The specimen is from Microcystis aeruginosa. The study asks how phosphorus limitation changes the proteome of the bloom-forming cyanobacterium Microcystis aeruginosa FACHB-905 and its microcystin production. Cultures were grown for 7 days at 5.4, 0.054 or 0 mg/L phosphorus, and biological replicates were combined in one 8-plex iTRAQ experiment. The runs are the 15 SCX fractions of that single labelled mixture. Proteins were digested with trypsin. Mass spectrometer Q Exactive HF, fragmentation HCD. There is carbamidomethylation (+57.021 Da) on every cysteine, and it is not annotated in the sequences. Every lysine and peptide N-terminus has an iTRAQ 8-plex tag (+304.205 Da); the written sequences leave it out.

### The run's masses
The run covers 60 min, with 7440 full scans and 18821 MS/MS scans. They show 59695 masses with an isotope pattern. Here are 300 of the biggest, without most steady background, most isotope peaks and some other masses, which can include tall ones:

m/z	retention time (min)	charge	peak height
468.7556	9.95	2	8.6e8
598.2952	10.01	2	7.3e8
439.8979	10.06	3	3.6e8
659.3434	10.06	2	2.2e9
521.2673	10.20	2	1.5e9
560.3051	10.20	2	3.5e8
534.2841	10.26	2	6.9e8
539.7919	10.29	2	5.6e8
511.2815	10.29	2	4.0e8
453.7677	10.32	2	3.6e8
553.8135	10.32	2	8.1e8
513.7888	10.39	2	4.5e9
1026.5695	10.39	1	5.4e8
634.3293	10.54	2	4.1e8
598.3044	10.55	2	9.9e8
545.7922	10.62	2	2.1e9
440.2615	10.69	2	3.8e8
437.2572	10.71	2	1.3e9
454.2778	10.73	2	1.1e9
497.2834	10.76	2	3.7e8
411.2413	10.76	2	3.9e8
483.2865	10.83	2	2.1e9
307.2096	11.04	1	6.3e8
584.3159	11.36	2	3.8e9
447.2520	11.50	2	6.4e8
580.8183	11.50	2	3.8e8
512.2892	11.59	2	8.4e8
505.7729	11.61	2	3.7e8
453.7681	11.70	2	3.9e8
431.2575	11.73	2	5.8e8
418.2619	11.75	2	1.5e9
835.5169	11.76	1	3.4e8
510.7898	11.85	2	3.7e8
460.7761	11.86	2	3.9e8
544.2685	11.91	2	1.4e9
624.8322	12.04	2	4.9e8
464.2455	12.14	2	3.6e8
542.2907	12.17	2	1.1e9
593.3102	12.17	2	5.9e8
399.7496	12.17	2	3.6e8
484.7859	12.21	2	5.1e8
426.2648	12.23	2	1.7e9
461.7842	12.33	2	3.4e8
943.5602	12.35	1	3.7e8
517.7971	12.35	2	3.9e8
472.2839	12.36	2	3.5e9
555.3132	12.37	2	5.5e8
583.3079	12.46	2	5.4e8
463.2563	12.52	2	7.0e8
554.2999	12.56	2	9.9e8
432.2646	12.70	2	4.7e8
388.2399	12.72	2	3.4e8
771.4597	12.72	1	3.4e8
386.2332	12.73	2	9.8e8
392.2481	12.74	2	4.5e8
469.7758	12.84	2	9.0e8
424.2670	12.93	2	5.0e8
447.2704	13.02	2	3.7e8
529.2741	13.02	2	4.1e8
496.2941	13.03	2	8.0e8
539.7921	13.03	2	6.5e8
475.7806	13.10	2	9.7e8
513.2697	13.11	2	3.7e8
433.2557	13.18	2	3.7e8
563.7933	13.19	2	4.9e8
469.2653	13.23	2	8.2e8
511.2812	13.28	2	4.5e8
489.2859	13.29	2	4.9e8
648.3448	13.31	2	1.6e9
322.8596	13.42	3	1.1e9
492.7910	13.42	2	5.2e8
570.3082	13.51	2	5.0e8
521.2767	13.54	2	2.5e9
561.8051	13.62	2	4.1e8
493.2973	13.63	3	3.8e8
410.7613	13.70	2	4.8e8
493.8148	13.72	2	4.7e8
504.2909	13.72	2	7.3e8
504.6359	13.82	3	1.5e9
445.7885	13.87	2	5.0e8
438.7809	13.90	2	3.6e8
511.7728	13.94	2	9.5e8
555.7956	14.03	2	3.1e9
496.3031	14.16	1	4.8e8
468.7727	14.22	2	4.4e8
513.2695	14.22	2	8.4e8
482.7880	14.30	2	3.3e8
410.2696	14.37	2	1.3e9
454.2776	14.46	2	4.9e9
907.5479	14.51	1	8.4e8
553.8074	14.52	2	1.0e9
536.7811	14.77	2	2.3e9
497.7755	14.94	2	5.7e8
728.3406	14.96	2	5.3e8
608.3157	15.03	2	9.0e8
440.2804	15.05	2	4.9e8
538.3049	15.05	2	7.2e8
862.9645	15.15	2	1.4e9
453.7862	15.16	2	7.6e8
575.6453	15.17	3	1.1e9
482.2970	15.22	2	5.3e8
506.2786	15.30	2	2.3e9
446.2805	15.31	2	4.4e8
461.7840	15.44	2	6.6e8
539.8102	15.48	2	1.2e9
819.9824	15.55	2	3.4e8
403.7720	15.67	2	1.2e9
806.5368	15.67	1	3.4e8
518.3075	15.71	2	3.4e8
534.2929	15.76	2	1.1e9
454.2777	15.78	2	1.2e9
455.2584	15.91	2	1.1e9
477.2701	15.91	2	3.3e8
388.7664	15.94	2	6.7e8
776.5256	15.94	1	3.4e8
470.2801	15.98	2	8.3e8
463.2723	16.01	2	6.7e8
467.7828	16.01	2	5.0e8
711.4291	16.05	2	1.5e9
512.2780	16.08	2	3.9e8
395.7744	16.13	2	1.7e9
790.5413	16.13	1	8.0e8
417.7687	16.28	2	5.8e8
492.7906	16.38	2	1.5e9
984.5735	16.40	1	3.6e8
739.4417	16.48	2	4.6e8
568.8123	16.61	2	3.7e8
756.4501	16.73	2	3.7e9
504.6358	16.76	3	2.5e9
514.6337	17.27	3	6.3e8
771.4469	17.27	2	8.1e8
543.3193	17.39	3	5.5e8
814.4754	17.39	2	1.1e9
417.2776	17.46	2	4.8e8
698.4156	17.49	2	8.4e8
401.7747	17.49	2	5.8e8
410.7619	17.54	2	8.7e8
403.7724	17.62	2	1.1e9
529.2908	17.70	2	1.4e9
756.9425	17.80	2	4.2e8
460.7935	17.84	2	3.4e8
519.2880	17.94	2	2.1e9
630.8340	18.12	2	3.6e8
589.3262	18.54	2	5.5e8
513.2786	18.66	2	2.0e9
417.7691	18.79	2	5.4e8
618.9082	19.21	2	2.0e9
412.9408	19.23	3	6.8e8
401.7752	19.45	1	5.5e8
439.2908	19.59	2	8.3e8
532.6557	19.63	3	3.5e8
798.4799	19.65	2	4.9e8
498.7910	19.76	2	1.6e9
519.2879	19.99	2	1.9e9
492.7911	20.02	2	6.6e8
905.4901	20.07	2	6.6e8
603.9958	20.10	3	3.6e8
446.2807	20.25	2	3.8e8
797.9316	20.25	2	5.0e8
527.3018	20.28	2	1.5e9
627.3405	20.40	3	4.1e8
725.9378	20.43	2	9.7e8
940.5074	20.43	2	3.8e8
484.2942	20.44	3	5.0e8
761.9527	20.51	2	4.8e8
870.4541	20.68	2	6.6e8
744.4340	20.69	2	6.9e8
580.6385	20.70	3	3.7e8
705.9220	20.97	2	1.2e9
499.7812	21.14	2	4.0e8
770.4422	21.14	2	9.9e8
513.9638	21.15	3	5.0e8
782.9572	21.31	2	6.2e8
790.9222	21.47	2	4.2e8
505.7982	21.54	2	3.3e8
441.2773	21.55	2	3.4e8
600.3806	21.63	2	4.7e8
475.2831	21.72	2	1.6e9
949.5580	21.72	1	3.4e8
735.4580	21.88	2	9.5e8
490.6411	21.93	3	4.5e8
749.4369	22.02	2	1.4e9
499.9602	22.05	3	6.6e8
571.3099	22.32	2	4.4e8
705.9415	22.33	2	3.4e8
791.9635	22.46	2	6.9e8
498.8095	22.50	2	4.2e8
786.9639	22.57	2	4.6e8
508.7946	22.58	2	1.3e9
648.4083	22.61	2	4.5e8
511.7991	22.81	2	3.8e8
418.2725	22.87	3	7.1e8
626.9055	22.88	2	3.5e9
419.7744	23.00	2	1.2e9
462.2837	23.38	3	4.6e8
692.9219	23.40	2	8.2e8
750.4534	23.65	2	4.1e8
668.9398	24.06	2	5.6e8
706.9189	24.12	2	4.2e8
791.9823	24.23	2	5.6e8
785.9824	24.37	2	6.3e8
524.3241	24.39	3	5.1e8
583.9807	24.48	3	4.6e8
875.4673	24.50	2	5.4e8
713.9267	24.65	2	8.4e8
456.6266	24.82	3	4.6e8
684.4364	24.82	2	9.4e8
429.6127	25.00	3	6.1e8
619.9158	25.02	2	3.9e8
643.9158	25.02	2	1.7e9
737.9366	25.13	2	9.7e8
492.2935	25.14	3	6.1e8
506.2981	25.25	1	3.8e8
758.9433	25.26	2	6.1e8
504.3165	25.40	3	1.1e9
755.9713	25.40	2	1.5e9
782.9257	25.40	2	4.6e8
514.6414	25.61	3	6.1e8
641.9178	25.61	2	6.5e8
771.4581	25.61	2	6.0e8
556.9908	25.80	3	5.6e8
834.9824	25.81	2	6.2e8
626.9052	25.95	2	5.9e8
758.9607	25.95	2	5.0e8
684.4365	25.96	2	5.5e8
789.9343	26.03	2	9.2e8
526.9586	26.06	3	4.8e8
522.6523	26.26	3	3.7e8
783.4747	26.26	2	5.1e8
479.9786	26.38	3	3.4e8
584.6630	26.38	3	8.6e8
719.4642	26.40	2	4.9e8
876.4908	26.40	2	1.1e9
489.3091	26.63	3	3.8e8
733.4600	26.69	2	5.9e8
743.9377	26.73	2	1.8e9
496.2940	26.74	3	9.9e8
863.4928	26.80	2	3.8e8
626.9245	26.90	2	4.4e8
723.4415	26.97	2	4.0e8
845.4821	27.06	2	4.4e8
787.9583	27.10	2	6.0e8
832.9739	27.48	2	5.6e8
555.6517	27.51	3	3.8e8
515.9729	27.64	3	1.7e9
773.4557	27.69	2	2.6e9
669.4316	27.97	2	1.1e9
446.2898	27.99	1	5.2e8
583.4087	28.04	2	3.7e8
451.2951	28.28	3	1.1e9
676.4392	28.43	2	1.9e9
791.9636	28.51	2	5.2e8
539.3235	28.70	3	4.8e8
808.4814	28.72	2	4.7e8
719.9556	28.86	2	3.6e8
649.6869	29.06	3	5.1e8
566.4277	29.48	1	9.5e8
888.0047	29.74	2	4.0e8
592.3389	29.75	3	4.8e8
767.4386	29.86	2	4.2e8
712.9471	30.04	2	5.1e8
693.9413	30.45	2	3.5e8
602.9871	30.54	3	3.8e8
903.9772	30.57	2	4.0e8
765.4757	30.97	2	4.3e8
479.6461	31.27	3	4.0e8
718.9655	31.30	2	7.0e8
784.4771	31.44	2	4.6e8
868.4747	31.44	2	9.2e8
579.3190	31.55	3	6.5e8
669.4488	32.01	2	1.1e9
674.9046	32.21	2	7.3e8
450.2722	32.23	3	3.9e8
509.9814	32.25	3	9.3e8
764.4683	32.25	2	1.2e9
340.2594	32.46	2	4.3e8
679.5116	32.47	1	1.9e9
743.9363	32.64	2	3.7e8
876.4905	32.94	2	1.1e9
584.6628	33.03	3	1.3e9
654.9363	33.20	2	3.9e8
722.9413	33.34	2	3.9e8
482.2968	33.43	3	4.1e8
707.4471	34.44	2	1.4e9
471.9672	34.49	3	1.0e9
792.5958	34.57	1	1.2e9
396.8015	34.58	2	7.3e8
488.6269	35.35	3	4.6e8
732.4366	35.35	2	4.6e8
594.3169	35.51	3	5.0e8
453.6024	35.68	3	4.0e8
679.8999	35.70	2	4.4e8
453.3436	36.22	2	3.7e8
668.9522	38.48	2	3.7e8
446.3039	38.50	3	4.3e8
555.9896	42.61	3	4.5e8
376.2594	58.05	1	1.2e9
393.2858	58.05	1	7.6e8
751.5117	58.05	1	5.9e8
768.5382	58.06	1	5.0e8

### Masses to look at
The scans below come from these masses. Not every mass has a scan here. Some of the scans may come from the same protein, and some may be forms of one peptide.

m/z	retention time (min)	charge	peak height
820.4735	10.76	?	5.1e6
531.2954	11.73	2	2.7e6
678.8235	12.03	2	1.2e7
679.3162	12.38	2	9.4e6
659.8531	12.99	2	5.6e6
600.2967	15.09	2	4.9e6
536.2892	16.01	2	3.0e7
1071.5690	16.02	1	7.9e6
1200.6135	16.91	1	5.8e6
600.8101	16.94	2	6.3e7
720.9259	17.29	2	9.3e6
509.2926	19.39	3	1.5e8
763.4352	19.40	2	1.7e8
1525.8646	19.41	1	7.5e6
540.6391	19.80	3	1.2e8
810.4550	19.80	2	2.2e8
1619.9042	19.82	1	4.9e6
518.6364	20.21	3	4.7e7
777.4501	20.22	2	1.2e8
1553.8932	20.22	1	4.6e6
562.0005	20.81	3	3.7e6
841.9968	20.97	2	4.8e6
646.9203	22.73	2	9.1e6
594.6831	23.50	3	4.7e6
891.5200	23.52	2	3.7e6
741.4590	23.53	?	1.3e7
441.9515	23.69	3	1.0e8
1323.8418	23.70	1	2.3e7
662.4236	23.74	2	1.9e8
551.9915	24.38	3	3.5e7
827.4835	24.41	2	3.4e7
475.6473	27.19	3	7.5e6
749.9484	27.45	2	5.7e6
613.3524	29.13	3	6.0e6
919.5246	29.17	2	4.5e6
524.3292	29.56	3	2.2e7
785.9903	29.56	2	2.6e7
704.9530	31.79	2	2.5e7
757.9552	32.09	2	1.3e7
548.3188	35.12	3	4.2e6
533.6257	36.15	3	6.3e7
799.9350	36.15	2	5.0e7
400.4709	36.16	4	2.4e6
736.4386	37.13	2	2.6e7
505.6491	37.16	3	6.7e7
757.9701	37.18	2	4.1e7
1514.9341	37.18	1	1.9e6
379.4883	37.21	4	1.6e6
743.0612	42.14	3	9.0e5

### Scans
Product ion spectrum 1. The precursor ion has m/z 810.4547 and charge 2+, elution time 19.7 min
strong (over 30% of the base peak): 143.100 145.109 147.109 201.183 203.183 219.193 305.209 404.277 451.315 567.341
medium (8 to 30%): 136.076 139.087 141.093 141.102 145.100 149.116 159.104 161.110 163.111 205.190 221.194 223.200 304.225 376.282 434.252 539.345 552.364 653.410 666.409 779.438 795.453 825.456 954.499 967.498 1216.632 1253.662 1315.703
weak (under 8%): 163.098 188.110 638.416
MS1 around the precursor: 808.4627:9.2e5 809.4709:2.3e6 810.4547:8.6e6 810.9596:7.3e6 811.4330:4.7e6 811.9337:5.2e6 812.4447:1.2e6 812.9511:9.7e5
Best hit: VYVEGDTTK
Probability: 99%
Protein: ATP-dependent zinc metalloprotease FtsH (ftsH, B0JL29)
Identified fragments: 136.076 immonium Y; 305.209 whole tag; 376.282 a1; 404.277 b1; 451.315 y1; 539.345 a2; 552.364 y2; 567.341 b2; 638.416 a3; 653.410 y3; 666.409 b3; 795.453 b4; 825.456 y5; 954.499 y6; 967.498 b6; 1216.632 y8

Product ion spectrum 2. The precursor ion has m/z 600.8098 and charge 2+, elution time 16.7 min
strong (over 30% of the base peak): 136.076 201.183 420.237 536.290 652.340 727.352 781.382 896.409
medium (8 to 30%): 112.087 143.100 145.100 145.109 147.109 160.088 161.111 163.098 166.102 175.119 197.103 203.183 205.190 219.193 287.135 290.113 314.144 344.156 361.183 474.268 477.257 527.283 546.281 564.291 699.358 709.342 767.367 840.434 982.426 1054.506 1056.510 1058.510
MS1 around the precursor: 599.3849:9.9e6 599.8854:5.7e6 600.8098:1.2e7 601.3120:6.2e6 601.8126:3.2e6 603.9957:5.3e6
Best hit: DGSYLGRE
Probability: 99%
Protein: Elongation factor P (efp, B0JHV3)
Identified fragments: 112.087 immonium R-NH3; 136.076 immonium Y; 287.135 y2-NH3; 344.156 y3-NH3; 361.183 y3; 420.237 b1; 474.268 y4; 477.257 b2; 527.283 b7(2+); 536.290 a3; 546.281 b3-H2O; 564.291 b3; 699.358 a4; 709.342 b4-H2O; 727.352 b4; 781.382 y7; 840.434 b5

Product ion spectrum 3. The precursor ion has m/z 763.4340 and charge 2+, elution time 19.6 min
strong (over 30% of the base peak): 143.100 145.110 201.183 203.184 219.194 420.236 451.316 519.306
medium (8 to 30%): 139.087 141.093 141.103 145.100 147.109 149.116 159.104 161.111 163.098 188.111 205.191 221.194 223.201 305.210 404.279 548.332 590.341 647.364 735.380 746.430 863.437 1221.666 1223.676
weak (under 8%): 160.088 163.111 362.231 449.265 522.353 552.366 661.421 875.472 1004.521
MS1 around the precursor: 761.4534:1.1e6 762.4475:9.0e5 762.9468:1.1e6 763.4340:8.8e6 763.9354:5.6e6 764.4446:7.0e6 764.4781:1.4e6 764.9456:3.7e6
Best hit: DVAGVEEAK
Probability: 99%
Protein: ATP-dependent zinc metalloprotease FtsH (ftsH, B0JL29)
Identified fragments: 305.210 whole tag; 420.236 b1; 451.316 y1; 519.306 b2; 522.353 y2; 590.341 b3; 647.364 b4; 746.430 b5; 875.472 b6; 1004.521 b7

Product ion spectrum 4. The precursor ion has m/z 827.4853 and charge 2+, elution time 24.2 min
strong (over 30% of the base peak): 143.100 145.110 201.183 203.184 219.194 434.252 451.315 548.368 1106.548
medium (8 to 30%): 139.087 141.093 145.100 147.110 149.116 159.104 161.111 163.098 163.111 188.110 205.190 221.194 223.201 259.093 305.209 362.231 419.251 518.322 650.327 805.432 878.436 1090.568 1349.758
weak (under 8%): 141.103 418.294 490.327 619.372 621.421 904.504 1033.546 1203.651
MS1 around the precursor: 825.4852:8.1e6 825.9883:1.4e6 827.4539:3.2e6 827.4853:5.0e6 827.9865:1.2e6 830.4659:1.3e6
Best hit: GGVTGEVEGLK
Probability: 99%
Protein: Nucleic acid-binding protein (nbp1, B0JPE8)
Identified fragments: 362.231 b1; 419.251 b2; 451.315 y1; 490.327 a3; 518.322 b3; 619.372 b4; 621.421 y3; 805.432 b6; 904.504 b7; 1033.546 b8; 1090.568 b9; 1203.651 b10

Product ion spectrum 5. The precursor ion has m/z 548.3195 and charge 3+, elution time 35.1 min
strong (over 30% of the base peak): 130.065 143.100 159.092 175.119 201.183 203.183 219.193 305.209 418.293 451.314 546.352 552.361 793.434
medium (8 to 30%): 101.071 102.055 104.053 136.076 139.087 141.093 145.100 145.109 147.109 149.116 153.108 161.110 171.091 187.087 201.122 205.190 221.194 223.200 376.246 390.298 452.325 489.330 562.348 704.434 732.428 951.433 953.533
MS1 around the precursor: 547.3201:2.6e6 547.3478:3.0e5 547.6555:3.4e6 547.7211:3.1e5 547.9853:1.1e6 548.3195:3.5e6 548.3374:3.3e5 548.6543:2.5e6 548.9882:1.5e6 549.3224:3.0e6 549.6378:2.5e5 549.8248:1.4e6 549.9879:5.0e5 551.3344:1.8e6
Best hit: IQWMEVTK
Probability: 70%
Other contenders: other (30%)
Protein: Amidase enhancer (lytB, B0JWK6), if the peptide is right
Identified fragments: 101.071 immonium Q; 102.055 immonium E; 104.053 immonium M; 159.092 immonium W; 305.209 whole tag; 390.298 a1; 418.293 b1; 451.314 y1; 546.352 b2; 552.361 y2; 704.434 a3; 732.428 b3

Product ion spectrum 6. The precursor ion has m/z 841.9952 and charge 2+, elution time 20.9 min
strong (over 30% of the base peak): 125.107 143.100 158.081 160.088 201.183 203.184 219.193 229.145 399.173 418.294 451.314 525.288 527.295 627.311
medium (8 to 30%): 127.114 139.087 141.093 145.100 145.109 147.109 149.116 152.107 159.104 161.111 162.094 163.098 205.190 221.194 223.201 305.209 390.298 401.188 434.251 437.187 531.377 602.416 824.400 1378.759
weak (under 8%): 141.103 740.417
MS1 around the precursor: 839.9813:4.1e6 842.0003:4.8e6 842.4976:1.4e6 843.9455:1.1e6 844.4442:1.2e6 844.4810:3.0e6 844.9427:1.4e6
Best hit: IIASQSEAQK
Probability: 90%
Protein: Putative helicase (MAE_13000, B0JT78)
Identified fragments: 390.298 a1; 418.294 b1; 451.314 y1; 531.377 b2; 602.416 b3

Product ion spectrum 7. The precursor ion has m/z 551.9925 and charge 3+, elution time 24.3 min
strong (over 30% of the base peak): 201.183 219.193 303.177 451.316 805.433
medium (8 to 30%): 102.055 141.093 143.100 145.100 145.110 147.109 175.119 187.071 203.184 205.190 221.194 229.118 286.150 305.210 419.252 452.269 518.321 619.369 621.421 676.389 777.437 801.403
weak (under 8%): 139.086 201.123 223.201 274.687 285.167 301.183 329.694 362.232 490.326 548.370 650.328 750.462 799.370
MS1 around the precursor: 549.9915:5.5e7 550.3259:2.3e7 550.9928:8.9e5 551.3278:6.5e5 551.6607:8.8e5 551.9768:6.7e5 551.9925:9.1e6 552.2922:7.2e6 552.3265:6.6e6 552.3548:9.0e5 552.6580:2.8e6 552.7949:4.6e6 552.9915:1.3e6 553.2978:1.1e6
Same neutral mass as scan 4, at another charge and at about the same time. Shared peaks include that scan's b1, b2, b3, b4, b6, y1 and y3.
Best hit: GGVTGEVEGLK
Probability: 99%
Protein: Nucleic acid-binding protein (nbp1, B0JPE8)
Identified fragments: 102.055 immonium E; 305.210 whole tag; 362.232 b1; 419.252 b2; 451.316 y1; 490.326 a3; 518.321 b3; 619.369 b4; 621.421 y3; 676.389 b5; 750.462 y4; 777.437 a6; 805.433 b6

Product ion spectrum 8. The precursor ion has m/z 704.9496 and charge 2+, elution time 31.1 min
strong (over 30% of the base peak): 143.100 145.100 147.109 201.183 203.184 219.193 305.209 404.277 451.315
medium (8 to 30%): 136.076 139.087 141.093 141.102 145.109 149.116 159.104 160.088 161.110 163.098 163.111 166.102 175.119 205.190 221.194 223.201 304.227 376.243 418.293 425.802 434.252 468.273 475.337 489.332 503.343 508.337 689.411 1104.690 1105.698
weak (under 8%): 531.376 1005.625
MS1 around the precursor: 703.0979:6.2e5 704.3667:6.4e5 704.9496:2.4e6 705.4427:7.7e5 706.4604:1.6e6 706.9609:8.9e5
Best hit: VVGEVLGK
Probability: 90%
Protein: DNA gyrase subunit A (gyrA, B0JNA3)
Identified fragments: 305.209 whole tag; 404.277 b1; 451.315 y1; 503.343 b2; 508.337 y2; 689.411 b4; 1005.625 y7

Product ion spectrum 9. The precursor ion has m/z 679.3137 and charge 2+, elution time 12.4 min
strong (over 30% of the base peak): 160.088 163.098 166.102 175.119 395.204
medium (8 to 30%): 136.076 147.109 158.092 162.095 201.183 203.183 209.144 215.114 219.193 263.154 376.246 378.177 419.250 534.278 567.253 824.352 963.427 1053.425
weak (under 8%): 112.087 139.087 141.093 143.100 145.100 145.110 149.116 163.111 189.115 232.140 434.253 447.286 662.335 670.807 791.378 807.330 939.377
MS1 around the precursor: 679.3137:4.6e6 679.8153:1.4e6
Best hit: NDQEGN[+0.9840]YGR
Probability: 99%
Protein: ATP-dependent zinc metalloprotease FtsH (ftsH, B0JL29)
Identified fragments: 112.087 immonium R-NH3; 136.076 immonium Y; 158.092 y1-NH3; 175.119 y1; 215.114 y2-NH3; 232.140 y2; 378.177 y3-NH3; 395.204 y3; 419.250 b1; 534.278 b2; 567.253 y5; 662.335 b3; 670.807 precursor-NH3(2+); 791.378 b4; 807.330 y7-NH3; 824.352 y7; 939.377 y8; 963.427 b6

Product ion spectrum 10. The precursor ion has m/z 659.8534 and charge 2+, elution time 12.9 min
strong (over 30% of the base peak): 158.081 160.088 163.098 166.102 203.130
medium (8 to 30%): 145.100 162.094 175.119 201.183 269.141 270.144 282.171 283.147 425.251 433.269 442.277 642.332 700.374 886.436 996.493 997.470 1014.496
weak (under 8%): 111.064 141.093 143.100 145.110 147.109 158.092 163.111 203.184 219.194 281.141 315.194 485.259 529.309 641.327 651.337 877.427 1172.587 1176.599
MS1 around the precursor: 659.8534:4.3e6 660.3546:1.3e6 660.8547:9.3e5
Best hit: QGEGNSPGLR
Probability: 99%
Protein: Putative helicase (MAE_13000, B0JT78)
Identified fragments: 158.092 y1-NH3; 175.119 y1; 425.251 y4-NH3; 433.269 b1; 442.277 y4; 529.309 y5; 651.337 precursor-NH3(2+); 700.374 y7; 877.427 b6; 886.436 y9

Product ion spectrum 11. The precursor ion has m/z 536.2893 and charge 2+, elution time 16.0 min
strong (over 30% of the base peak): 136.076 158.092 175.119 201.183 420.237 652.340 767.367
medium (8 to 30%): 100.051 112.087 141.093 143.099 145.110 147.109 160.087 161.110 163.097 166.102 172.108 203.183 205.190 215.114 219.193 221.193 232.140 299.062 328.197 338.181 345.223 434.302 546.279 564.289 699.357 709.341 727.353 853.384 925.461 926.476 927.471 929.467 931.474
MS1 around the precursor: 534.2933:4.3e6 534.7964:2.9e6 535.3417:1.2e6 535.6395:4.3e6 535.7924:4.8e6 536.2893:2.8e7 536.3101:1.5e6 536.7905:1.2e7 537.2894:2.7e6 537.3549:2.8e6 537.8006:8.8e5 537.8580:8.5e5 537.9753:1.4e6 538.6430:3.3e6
Relative to scan 2, the neutral mass is about 129.04 Da lighter. Shared peaks include that scan's b1, b3 and b4. Moved by the same mass: scan 2's y3 to 232.140 (y2 here), y4 to 345.223 (y3 here), y7 to 652.340 (y6 here).
Best hit: DGSYLGR
Probability: 98%
Protein: Elongation factor P (efp, B0JHV3)
Identified fragments: 112.087 immonium R-NH3; 136.076 immonium Y; 158.092 y1-NH3; 175.119 y1; 215.114 y2-NH3; 232.140 y2; 328.197 y3-NH3; 345.223 y3; 420.237 b1; 546.279 b3-H2O; 564.289 b3; 652.340 y6; 699.357 a4; 709.341 b4-H2O; 727.353 b4

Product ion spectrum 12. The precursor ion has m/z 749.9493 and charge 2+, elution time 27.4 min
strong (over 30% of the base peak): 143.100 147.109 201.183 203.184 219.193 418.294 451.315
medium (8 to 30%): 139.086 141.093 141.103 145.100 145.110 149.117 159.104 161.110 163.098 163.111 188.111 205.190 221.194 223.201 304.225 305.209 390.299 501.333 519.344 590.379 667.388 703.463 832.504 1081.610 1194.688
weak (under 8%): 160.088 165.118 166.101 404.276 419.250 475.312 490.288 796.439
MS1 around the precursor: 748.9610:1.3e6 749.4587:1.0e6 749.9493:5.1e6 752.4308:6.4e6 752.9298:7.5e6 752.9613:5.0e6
Best hit: LTALESEK
Probability: 99%
Protein: DNA gyrase subunit A (gyrA, B0JNA3)
Identified fragments: 305.209 whole tag; 390.299 a1; 418.294 b1; 451.315 y1; 501.333 b2-H2O; 519.344 b2; 590.379 b3; 667.388 y3; 703.463 b4; 796.439 y4; 832.504 b5; 1081.610 y7

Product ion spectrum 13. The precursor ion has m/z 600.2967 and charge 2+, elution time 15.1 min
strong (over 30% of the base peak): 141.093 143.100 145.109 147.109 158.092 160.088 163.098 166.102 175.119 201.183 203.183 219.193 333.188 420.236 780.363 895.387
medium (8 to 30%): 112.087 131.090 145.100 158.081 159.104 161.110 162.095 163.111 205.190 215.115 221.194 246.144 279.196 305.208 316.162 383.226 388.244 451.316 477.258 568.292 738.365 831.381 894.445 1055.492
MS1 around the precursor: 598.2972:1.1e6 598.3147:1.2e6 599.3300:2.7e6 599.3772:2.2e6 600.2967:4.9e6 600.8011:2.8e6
Best hit: DGFNETGR
Probability: 99%
Protein: Amidase enhancer (lytB, B0JWK6)
Identified fragments: 112.087 immonium R-NH3; 158.092 y1-NH3; 175.119 y1; 215.115 y2-NH3; 316.162 y3-NH3; 333.188 y3; 420.236 b1; 477.258 b2; 738.365 b4; 780.363 y7

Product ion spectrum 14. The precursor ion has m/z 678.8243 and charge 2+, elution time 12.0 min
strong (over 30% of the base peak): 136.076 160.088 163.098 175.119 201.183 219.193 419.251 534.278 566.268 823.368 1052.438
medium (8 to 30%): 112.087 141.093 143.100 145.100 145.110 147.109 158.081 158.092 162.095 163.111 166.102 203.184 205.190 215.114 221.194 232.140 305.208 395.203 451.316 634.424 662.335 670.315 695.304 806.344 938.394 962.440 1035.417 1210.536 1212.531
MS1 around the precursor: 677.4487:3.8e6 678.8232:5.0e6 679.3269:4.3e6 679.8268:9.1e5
Against scan 9, the neutral mass is about 0.98 Da lighter. Recurring here: scan 9's b1, b2, b3, y1, y2 and y3. Shifted by that mass: that scan's b6 to 962.440, y5 to 566.268, y7 to 823.368, y8 to 938.394.
Best hit: NDQEGNYGR
Probability: 99%
Protein: ATP-dependent zinc metalloprotease FtsH (ftsH, B0JL29)
Identified fragments: 112.087 immonium R-NH3; 136.076 immonium Y; 158.092 y1-NH3; 175.119 y1; 215.114 y2-NH3; 232.140 y2; 395.203 y3; 419.251 b1; 534.278 b2; 566.268 y5; 662.335 b3; 670.315 precursor-NH3(2+); 695.304 y6; 806.344 y7-NH3; 823.368 y7; 938.394 y8; 962.440 b6

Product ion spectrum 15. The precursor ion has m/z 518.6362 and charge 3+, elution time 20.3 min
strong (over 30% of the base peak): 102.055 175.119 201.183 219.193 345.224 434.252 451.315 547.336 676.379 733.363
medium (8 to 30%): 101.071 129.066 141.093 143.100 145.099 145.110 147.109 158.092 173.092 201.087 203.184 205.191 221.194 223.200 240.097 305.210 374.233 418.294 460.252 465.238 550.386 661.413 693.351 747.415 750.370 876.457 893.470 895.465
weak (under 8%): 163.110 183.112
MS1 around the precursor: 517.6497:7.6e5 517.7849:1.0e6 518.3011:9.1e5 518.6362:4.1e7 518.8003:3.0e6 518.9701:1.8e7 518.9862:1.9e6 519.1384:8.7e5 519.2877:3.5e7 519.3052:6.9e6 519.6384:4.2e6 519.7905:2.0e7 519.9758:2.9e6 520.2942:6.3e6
Best hit: ELEAEQVK
Probability: 99%
Protein: Carboxyl-terminal-processing protease (MAE_26400, B0JIG4)
Identified fragments: 101.071 immonium Q; 102.055 immonium E; 305.210 whole tag; 434.252 b1; 451.315 y1; 547.336 b2; 550.386 y2; 661.413 y3-NH3; 676.379 b3; 747.415 b4; 876.457 b5

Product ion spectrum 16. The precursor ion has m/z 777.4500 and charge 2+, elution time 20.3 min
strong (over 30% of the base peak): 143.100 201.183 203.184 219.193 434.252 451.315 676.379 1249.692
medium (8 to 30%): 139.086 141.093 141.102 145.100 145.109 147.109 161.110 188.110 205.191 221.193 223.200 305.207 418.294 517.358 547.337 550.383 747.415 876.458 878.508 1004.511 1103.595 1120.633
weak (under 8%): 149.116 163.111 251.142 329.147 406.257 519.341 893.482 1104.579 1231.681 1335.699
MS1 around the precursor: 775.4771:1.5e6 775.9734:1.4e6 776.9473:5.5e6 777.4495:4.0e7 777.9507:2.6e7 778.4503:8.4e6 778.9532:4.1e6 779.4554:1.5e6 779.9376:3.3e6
The same neutral mass as scan 15, in a different charge state and at about the same time. Shared peaks include scan 15's b1, b2, b3, b4, b5, y1 and y2.
Best hit: ELEAEQVK
Probability: 99%
Protein: Carboxyl-terminal-processing protease (MAE_26400, B0JIG4)
Identified fragments: 406.257 a1; 434.252 b1; 451.315 y1; 519.341 a2; 547.337 b2; 550.383 y2; 676.379 b3; 747.415 b4; 876.458 b5; 878.508 y5; 1004.511 b6; 1103.595 b7; 1120.633 y7

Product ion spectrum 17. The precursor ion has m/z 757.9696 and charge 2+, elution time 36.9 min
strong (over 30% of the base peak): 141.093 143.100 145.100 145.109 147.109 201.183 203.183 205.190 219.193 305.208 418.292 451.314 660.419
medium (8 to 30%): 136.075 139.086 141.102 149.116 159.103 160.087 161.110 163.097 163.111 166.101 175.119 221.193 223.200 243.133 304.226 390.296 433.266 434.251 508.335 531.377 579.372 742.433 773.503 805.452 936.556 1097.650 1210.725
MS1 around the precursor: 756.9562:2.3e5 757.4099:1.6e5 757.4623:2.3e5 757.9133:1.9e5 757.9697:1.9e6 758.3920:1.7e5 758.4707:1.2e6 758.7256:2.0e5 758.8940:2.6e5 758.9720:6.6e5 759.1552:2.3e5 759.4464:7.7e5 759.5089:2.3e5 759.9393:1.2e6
Best hit: ILEIYAGK
Probability: 99%
Protein: ATP-dependent zinc metalloprotease FtsH (ftsH, B0JL29)
Identified fragments: 136.075 immonium Y; 305.208 whole tag; 390.296 a1; 418.292 b1; 451.314 y1; 508.335 y2; 531.377 b2; 579.372 y3; 660.419 b3; 742.433 y4; 773.503 b4; 936.556 b5; 1097.650 y7

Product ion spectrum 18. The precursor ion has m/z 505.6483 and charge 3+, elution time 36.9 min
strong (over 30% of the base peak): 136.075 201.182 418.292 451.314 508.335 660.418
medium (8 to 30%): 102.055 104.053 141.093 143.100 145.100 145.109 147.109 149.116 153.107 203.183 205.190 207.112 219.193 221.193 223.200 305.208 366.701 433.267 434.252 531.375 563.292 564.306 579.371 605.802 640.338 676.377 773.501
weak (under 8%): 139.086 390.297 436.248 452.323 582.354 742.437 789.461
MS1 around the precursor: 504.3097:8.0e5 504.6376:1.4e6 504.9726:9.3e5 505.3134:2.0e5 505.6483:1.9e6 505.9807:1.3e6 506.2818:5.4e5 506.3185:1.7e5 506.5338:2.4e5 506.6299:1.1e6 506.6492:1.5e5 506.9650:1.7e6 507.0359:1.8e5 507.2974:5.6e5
The same neutral mass as scan 17, in a different charge state and at about the same time. Recurring here: scan 17's b1, b2, b3, b4, y1, y2, y3 and y4.
Best hit: ILEIYAGK
Probability: 99%
Protein: ATP-dependent zinc metalloprotease FtsH (ftsH, B0JL29)
Identified fragments: 102.055 immonium E; 136.075 immonium Y; 305.208 whole tag; 390.297 a1; 418.292 b1; 451.314 y1; 508.335 y2; 531.375 b2; 579.371 y3; 660.418 b3; 742.437 y4; 773.501 b4

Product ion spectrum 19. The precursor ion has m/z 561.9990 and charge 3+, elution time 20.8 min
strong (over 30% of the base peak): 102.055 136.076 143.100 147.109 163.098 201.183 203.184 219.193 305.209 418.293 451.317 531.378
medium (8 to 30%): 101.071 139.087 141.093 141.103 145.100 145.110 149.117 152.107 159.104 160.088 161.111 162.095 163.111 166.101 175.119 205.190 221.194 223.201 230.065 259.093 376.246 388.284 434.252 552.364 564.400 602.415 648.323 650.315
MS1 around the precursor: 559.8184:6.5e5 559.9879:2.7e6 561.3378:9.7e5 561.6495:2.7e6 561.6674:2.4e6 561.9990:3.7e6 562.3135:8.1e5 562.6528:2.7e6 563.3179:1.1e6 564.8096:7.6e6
Best hit: IIASQSEAQK as its M+1 isotope
Probability: 30%
Other contenders: other (70%)
Protein: Putative helicase (MAE_13000, B0JT78), if the peptide is right
Identified fragments: 101.071 immonium Q; 102.055 immonium E; 418.293 b1; 451.317 y1; 531.378 b2; 602.415 b3

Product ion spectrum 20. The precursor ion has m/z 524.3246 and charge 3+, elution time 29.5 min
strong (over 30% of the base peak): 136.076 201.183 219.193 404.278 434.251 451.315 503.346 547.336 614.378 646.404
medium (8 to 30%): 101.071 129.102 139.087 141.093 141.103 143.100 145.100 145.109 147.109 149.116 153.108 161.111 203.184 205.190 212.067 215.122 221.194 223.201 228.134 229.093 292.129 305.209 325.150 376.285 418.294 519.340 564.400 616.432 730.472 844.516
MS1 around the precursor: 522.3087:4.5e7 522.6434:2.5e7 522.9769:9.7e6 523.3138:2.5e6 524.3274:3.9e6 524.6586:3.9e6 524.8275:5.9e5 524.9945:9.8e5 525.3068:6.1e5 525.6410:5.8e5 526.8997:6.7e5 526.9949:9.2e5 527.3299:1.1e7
Best hit: VVLNNLYK
Probability: 90%
Protein: DNA gyrase subunit A (gyrA, B0JNA3)
Identified fragments: 136.076 immonium Y; 228.134 LN internal; 229.093 NN internal; 305.209 whole tag; 376.285 a1; 404.278 b1; 451.315 y1; 503.346 b2; 614.378 y2; 616.432 b3; 730.472 b4; 844.516 b5

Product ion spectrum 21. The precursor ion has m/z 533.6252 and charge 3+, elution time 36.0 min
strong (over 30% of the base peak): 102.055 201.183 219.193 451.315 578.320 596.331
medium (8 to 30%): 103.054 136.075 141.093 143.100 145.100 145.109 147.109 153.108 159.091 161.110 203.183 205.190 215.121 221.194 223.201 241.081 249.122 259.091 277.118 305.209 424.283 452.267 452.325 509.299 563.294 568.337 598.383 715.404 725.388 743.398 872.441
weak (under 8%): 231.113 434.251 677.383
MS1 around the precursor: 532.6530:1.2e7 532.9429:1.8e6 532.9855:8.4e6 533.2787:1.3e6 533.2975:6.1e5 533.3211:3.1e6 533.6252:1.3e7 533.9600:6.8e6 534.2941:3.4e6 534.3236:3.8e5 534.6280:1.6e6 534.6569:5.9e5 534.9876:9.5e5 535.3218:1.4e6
Best hit: FGSFEEFK
Probability: 99%
Protein: Superoxide dismutase (sodB, B0JVI0)
Identified fragments: 102.055 immonium E; 305.209 whole tag; 424.283 a1; 451.315 y1; 509.299 b2; 568.337 a3; 578.320 b3-H2O; 596.331 b3; 598.383 y2; 715.404 a4; 725.388 b4-H2O; 743.398 b4; 872.441 b5

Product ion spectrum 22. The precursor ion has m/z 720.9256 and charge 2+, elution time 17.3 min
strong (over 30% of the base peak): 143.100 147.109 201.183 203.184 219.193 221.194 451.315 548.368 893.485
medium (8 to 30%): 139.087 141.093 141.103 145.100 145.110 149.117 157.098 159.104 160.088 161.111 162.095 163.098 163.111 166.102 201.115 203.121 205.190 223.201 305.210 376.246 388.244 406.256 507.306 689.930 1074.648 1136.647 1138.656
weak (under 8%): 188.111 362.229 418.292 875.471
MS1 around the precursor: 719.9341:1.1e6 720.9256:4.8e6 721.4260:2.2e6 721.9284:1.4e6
Best hit: TTLSADPK
Probability: 95%
Protein: Phosphoenolpyruvate carboxykinase (ATP) (pckA, B0JPC7)
Identified fragments: 305.210 whole tag; 406.256 b1; 451.315 y1; 507.306 b2; 548.368 y2; 875.471 b6-H2O; 893.485 b6

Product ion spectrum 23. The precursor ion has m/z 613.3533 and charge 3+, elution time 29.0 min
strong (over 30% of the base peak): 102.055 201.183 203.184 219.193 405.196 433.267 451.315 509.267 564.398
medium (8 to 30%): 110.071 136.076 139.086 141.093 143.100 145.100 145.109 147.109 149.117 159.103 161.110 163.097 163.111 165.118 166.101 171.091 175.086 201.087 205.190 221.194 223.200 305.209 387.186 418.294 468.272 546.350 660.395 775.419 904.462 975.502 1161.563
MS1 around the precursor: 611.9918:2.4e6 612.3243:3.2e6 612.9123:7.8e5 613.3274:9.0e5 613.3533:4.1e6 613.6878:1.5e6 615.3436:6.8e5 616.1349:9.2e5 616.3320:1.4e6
Best hit: QLNDEAEGLLK
Probability: 99%
Protein: ATP synthase subunit alpha (atpA, B0JWV1)
Identified fragments: 102.055 immonium E; 305.209 whole tag; 433.267 b1; 451.315 y1; 546.350 b2; 564.398 y2; 660.395 b3; 775.419 b4; 904.462 b5; 975.502 b6; 1161.563 b8

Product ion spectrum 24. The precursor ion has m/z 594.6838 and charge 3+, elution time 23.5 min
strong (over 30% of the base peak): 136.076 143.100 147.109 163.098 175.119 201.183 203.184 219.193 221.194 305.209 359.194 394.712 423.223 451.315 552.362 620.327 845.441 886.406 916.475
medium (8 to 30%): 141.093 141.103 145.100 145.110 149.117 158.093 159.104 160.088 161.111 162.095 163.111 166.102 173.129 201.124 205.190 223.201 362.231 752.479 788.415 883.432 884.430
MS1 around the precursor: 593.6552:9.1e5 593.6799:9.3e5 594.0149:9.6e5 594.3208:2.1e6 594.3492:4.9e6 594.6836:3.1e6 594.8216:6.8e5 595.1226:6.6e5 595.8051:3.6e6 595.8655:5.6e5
Best hit: SGGGGPAGALSITK as its M+1 isotope
Probability: 99%
Protein: ATP-dependent zinc metalloprotease FtsH (ftsH, B0JL29)
Identified fragments: 305.209 whole tag; 451.315 y1; 552.362 y2; 620.327 b5; 752.479 y4; 788.415 b7; 845.441 b8; 916.475 b9

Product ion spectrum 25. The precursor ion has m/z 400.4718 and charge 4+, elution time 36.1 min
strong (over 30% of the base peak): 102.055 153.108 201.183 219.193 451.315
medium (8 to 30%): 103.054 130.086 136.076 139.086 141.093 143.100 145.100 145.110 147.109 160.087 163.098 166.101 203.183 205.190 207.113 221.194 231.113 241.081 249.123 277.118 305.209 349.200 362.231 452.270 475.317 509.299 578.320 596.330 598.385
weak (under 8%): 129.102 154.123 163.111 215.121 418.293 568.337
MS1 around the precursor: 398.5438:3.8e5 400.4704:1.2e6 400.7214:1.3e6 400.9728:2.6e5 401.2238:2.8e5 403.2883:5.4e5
The same neutral mass as scan 21, at another charge and at about the same time. The peaks in common include scan 21's b2, b3, y1 and y2.
Best hit: FGSFEEFK
Probability: 98%
Protein: Superoxide dismutase (sodB, B0JVI0)
Identified fragments: 102.055 immonium E; 451.315 y1; 509.299 b2; 568.337 a3; 578.320 b3-H2O; 596.330 b3; 598.385 y2

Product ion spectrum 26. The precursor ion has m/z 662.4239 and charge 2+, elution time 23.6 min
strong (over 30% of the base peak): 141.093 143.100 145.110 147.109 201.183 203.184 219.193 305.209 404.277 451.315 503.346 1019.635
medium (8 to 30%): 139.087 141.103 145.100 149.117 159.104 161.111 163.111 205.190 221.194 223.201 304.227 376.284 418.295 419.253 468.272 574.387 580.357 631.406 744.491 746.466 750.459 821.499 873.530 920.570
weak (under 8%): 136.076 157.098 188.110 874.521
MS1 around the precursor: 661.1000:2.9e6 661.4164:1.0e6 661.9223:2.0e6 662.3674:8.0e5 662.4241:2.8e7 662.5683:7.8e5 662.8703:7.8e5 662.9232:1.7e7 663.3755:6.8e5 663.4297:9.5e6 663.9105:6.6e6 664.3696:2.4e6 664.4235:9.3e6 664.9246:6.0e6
Best hit: VVAGLEK
Probability: 98%
Protein: ATP-dependent zinc metalloprotease FtsH (ftsH, B0JL29)
Identified fragments: 305.209 whole tag; 376.284 a1; 404.277 b1; 451.315 y1; 503.346 b2; 574.387 b3; 580.357 y2; 631.406 b4; 744.491 b5; 750.459 y4; 821.499 y5; 873.530 b6; 920.570 y6

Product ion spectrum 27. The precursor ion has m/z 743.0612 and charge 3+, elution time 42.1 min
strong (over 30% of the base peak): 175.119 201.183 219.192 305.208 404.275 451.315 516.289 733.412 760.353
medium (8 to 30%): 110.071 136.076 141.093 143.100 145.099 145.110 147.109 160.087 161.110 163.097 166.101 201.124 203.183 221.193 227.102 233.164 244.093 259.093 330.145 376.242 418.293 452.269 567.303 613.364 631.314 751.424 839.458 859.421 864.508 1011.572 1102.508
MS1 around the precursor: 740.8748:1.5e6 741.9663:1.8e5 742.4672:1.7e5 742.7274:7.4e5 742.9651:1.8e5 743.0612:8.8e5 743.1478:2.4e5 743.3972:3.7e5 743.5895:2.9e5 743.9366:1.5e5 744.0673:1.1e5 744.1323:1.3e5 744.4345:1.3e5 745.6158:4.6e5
Best hit: VPYSLFIDQVEDGNVAR as its M+1 isotope
Probability: 99%
Protein: ATP-dependent zinc metalloprotease FtsH (ftsH, B0JL29)
Identified fragments: 136.076 immonium Y; 175.119 y1; 201.124 SL internal; 244.093 DQ internal; 404.275 b1; 516.289 y5; 631.314 y6; 733.412 b4-H2O; 751.424 b4; 760.353 y7; 859.421 y8; 864.508 b5; 1011.572 b6; 1102.508 y10

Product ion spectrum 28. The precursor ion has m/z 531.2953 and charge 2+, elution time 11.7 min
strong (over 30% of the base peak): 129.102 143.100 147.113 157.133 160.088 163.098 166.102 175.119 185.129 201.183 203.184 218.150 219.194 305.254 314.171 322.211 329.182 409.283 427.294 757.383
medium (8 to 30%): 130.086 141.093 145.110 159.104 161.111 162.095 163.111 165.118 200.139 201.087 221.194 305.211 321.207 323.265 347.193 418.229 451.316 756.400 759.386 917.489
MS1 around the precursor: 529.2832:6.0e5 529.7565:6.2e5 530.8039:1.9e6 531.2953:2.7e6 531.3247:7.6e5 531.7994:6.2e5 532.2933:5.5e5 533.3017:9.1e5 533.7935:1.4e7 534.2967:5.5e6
Best hit: unknown

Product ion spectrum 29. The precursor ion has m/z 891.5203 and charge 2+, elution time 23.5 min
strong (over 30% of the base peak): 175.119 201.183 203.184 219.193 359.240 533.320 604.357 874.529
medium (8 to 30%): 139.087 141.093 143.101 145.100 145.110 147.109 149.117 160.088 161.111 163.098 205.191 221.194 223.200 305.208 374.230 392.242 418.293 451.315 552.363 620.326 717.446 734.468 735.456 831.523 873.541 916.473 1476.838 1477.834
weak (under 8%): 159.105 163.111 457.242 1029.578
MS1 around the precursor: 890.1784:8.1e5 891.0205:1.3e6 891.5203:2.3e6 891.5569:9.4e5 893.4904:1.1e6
Best hit: SGGGGPAGALSITK as its M+1 isotope
Probability: 90%
Protein: ATP-dependent zinc metalloprotease FtsH (ftsH, B0JL29)
Identified fragments: 305.208 whole tag; 392.242 b1; 451.315 y1; 552.363 y2; 620.326 b5; 734.468 y4-H2O; 735.456 y4-NH3; 916.473 b9

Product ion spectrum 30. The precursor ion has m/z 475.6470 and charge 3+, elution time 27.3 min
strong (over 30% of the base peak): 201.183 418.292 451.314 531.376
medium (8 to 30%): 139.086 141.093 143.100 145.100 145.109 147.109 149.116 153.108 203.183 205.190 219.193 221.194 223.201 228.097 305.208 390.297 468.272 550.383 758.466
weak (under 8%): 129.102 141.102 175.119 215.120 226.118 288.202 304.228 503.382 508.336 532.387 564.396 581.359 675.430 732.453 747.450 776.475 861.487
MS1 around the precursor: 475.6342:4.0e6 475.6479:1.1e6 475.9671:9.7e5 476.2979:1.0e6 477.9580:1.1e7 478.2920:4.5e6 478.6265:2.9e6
Best hit: LLSGTVVK
Probability: 99%
Protein: Nucleic acid-binding protein (nbp1, B0JPE8)
Identified fragments: 305.208 whole tag; 390.297 a1; 418.292 b1; 451.314 y1; 503.382 a2; 531.376 b2; 550.383 y2; 675.430 b4; 758.466 b5-H2O; 776.475 b5

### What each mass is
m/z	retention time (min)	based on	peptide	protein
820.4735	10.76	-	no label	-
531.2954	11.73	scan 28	no label	-
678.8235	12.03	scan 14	NDQEGNYGR	ftsH
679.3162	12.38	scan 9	NDQEGN[+0.9840]YGR	ftsH
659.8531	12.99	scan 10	QGEGNSPGLR	Putative helicase (B0JT78)
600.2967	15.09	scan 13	DGFNETGR	lytB
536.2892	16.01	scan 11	DGSYLGR	efp
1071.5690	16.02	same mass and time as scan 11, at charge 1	DGSYLGR	efp
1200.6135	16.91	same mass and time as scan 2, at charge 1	DGSYLGRE	efp
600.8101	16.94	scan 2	DGSYLGRE	efp
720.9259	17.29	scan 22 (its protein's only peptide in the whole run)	TTLSADPK	pckA (rests on one peptide)
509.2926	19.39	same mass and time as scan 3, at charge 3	DVAGVEEAK	ftsH
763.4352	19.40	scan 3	DVAGVEEAK	ftsH
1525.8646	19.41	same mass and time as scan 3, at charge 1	DVAGVEEAK	ftsH
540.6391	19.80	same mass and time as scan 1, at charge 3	VYVEGDTTK	ftsH
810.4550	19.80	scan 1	VYVEGDTTK	ftsH
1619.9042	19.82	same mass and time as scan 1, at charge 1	VYVEGDTTK	ftsH
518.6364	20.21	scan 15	ELEAEQVK	Carboxyl-terminal-processing protease (B0JIG4)
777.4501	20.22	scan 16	ELEAEQVK	Carboxyl-terminal-processing protease (B0JIG4)
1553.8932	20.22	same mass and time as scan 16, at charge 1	ELEAEQVK	Carboxyl-terminal-processing protease (B0JIG4)
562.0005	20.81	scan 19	IIASQSEAQK as its M+1 isotope (only a guess)	Putative helicase (B0JT78), if the peptide is right
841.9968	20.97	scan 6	IIASQSEAQK	Putative helicase (B0JT78)
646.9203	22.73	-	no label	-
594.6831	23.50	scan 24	SGGGGPAGALSITK as its M+1 isotope	ftsH
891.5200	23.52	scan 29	SGGGGPAGALSITK as its M+1 isotope	ftsH
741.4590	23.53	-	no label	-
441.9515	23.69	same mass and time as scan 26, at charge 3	VVAGLEK	ftsH
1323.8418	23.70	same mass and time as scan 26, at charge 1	VVAGLEK	ftsH
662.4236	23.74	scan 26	VVAGLEK	ftsH
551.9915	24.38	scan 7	GGVTGEVEGLK	nbp1
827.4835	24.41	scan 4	GGVTGEVEGLK	nbp1
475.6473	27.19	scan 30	LLSGTVVK	nbp1
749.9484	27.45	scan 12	LTALESEK	gyrA
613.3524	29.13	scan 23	QLNDEAEGLLK	atpA
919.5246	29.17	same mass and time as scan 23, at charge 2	QLNDEAEGLLK	atpA
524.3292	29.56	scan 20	VVLNNLYK	gyrA
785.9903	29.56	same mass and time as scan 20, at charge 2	VVLNNLYK	gyrA
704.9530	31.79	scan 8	VVGEVLGK	gyrA
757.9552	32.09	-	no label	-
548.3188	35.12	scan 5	IQWMEVTK (uncertain)	lytB, if the peptide is right
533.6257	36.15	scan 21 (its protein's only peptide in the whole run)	FGSFEEFK	sodB (rests on one peptide)
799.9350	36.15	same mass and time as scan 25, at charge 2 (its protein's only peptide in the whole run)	FGSFEEFK	sodB (rests on one peptide)
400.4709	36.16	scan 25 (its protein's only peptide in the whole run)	FGSFEEFK	sodB (rests on one peptide)
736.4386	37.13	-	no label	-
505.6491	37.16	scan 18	ILEIYAGK	ftsH
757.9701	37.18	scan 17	ILEIYAGK	ftsH
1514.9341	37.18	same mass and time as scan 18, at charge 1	ILEIYAGK	ftsH
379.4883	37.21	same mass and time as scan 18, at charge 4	ILEIYAGK	ftsH
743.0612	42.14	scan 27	VPYSLFIDQVEDGNVAR as its M+1 isotope	ftsH

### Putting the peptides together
- Scans 1, 3, 9, 14, 17, 18, 24, 26, 27 and 29: 7 peptides of ATP-dependent zinc metalloprotease FtsH (ftsH, B0JL29). These scans cover residues 43-59, 73-81, 139-152, 157-165, 170-178, 349-356 and 411-417 of its 625 residues.
- Scans 2 and 11: 2 peptides of Elongation factor P (efp, B0JHV3). These scans cover residues 178-185 of its 185 residues.
- Scans 4, 7 and 30: 2 peptides of Nucleic acid-binding protein (nbp1, B0JPE8). These scans cover residues 126-136 and 193-200 of its 293 residues.
- Scans 6 and 10: 2 peptides of Putative helicase (MAE_13000, B0JT78). These scans cover residues 597-606 and 874-883 of its 975 residues. Scan 19 may belong here too.
- Scans 8, 12 and 20: 3 peptides of DNA gyrase subunit A (gyrA, B0JNA3). These scans cover residues 69-76, 319-326 and 436-443 of its 850 residues.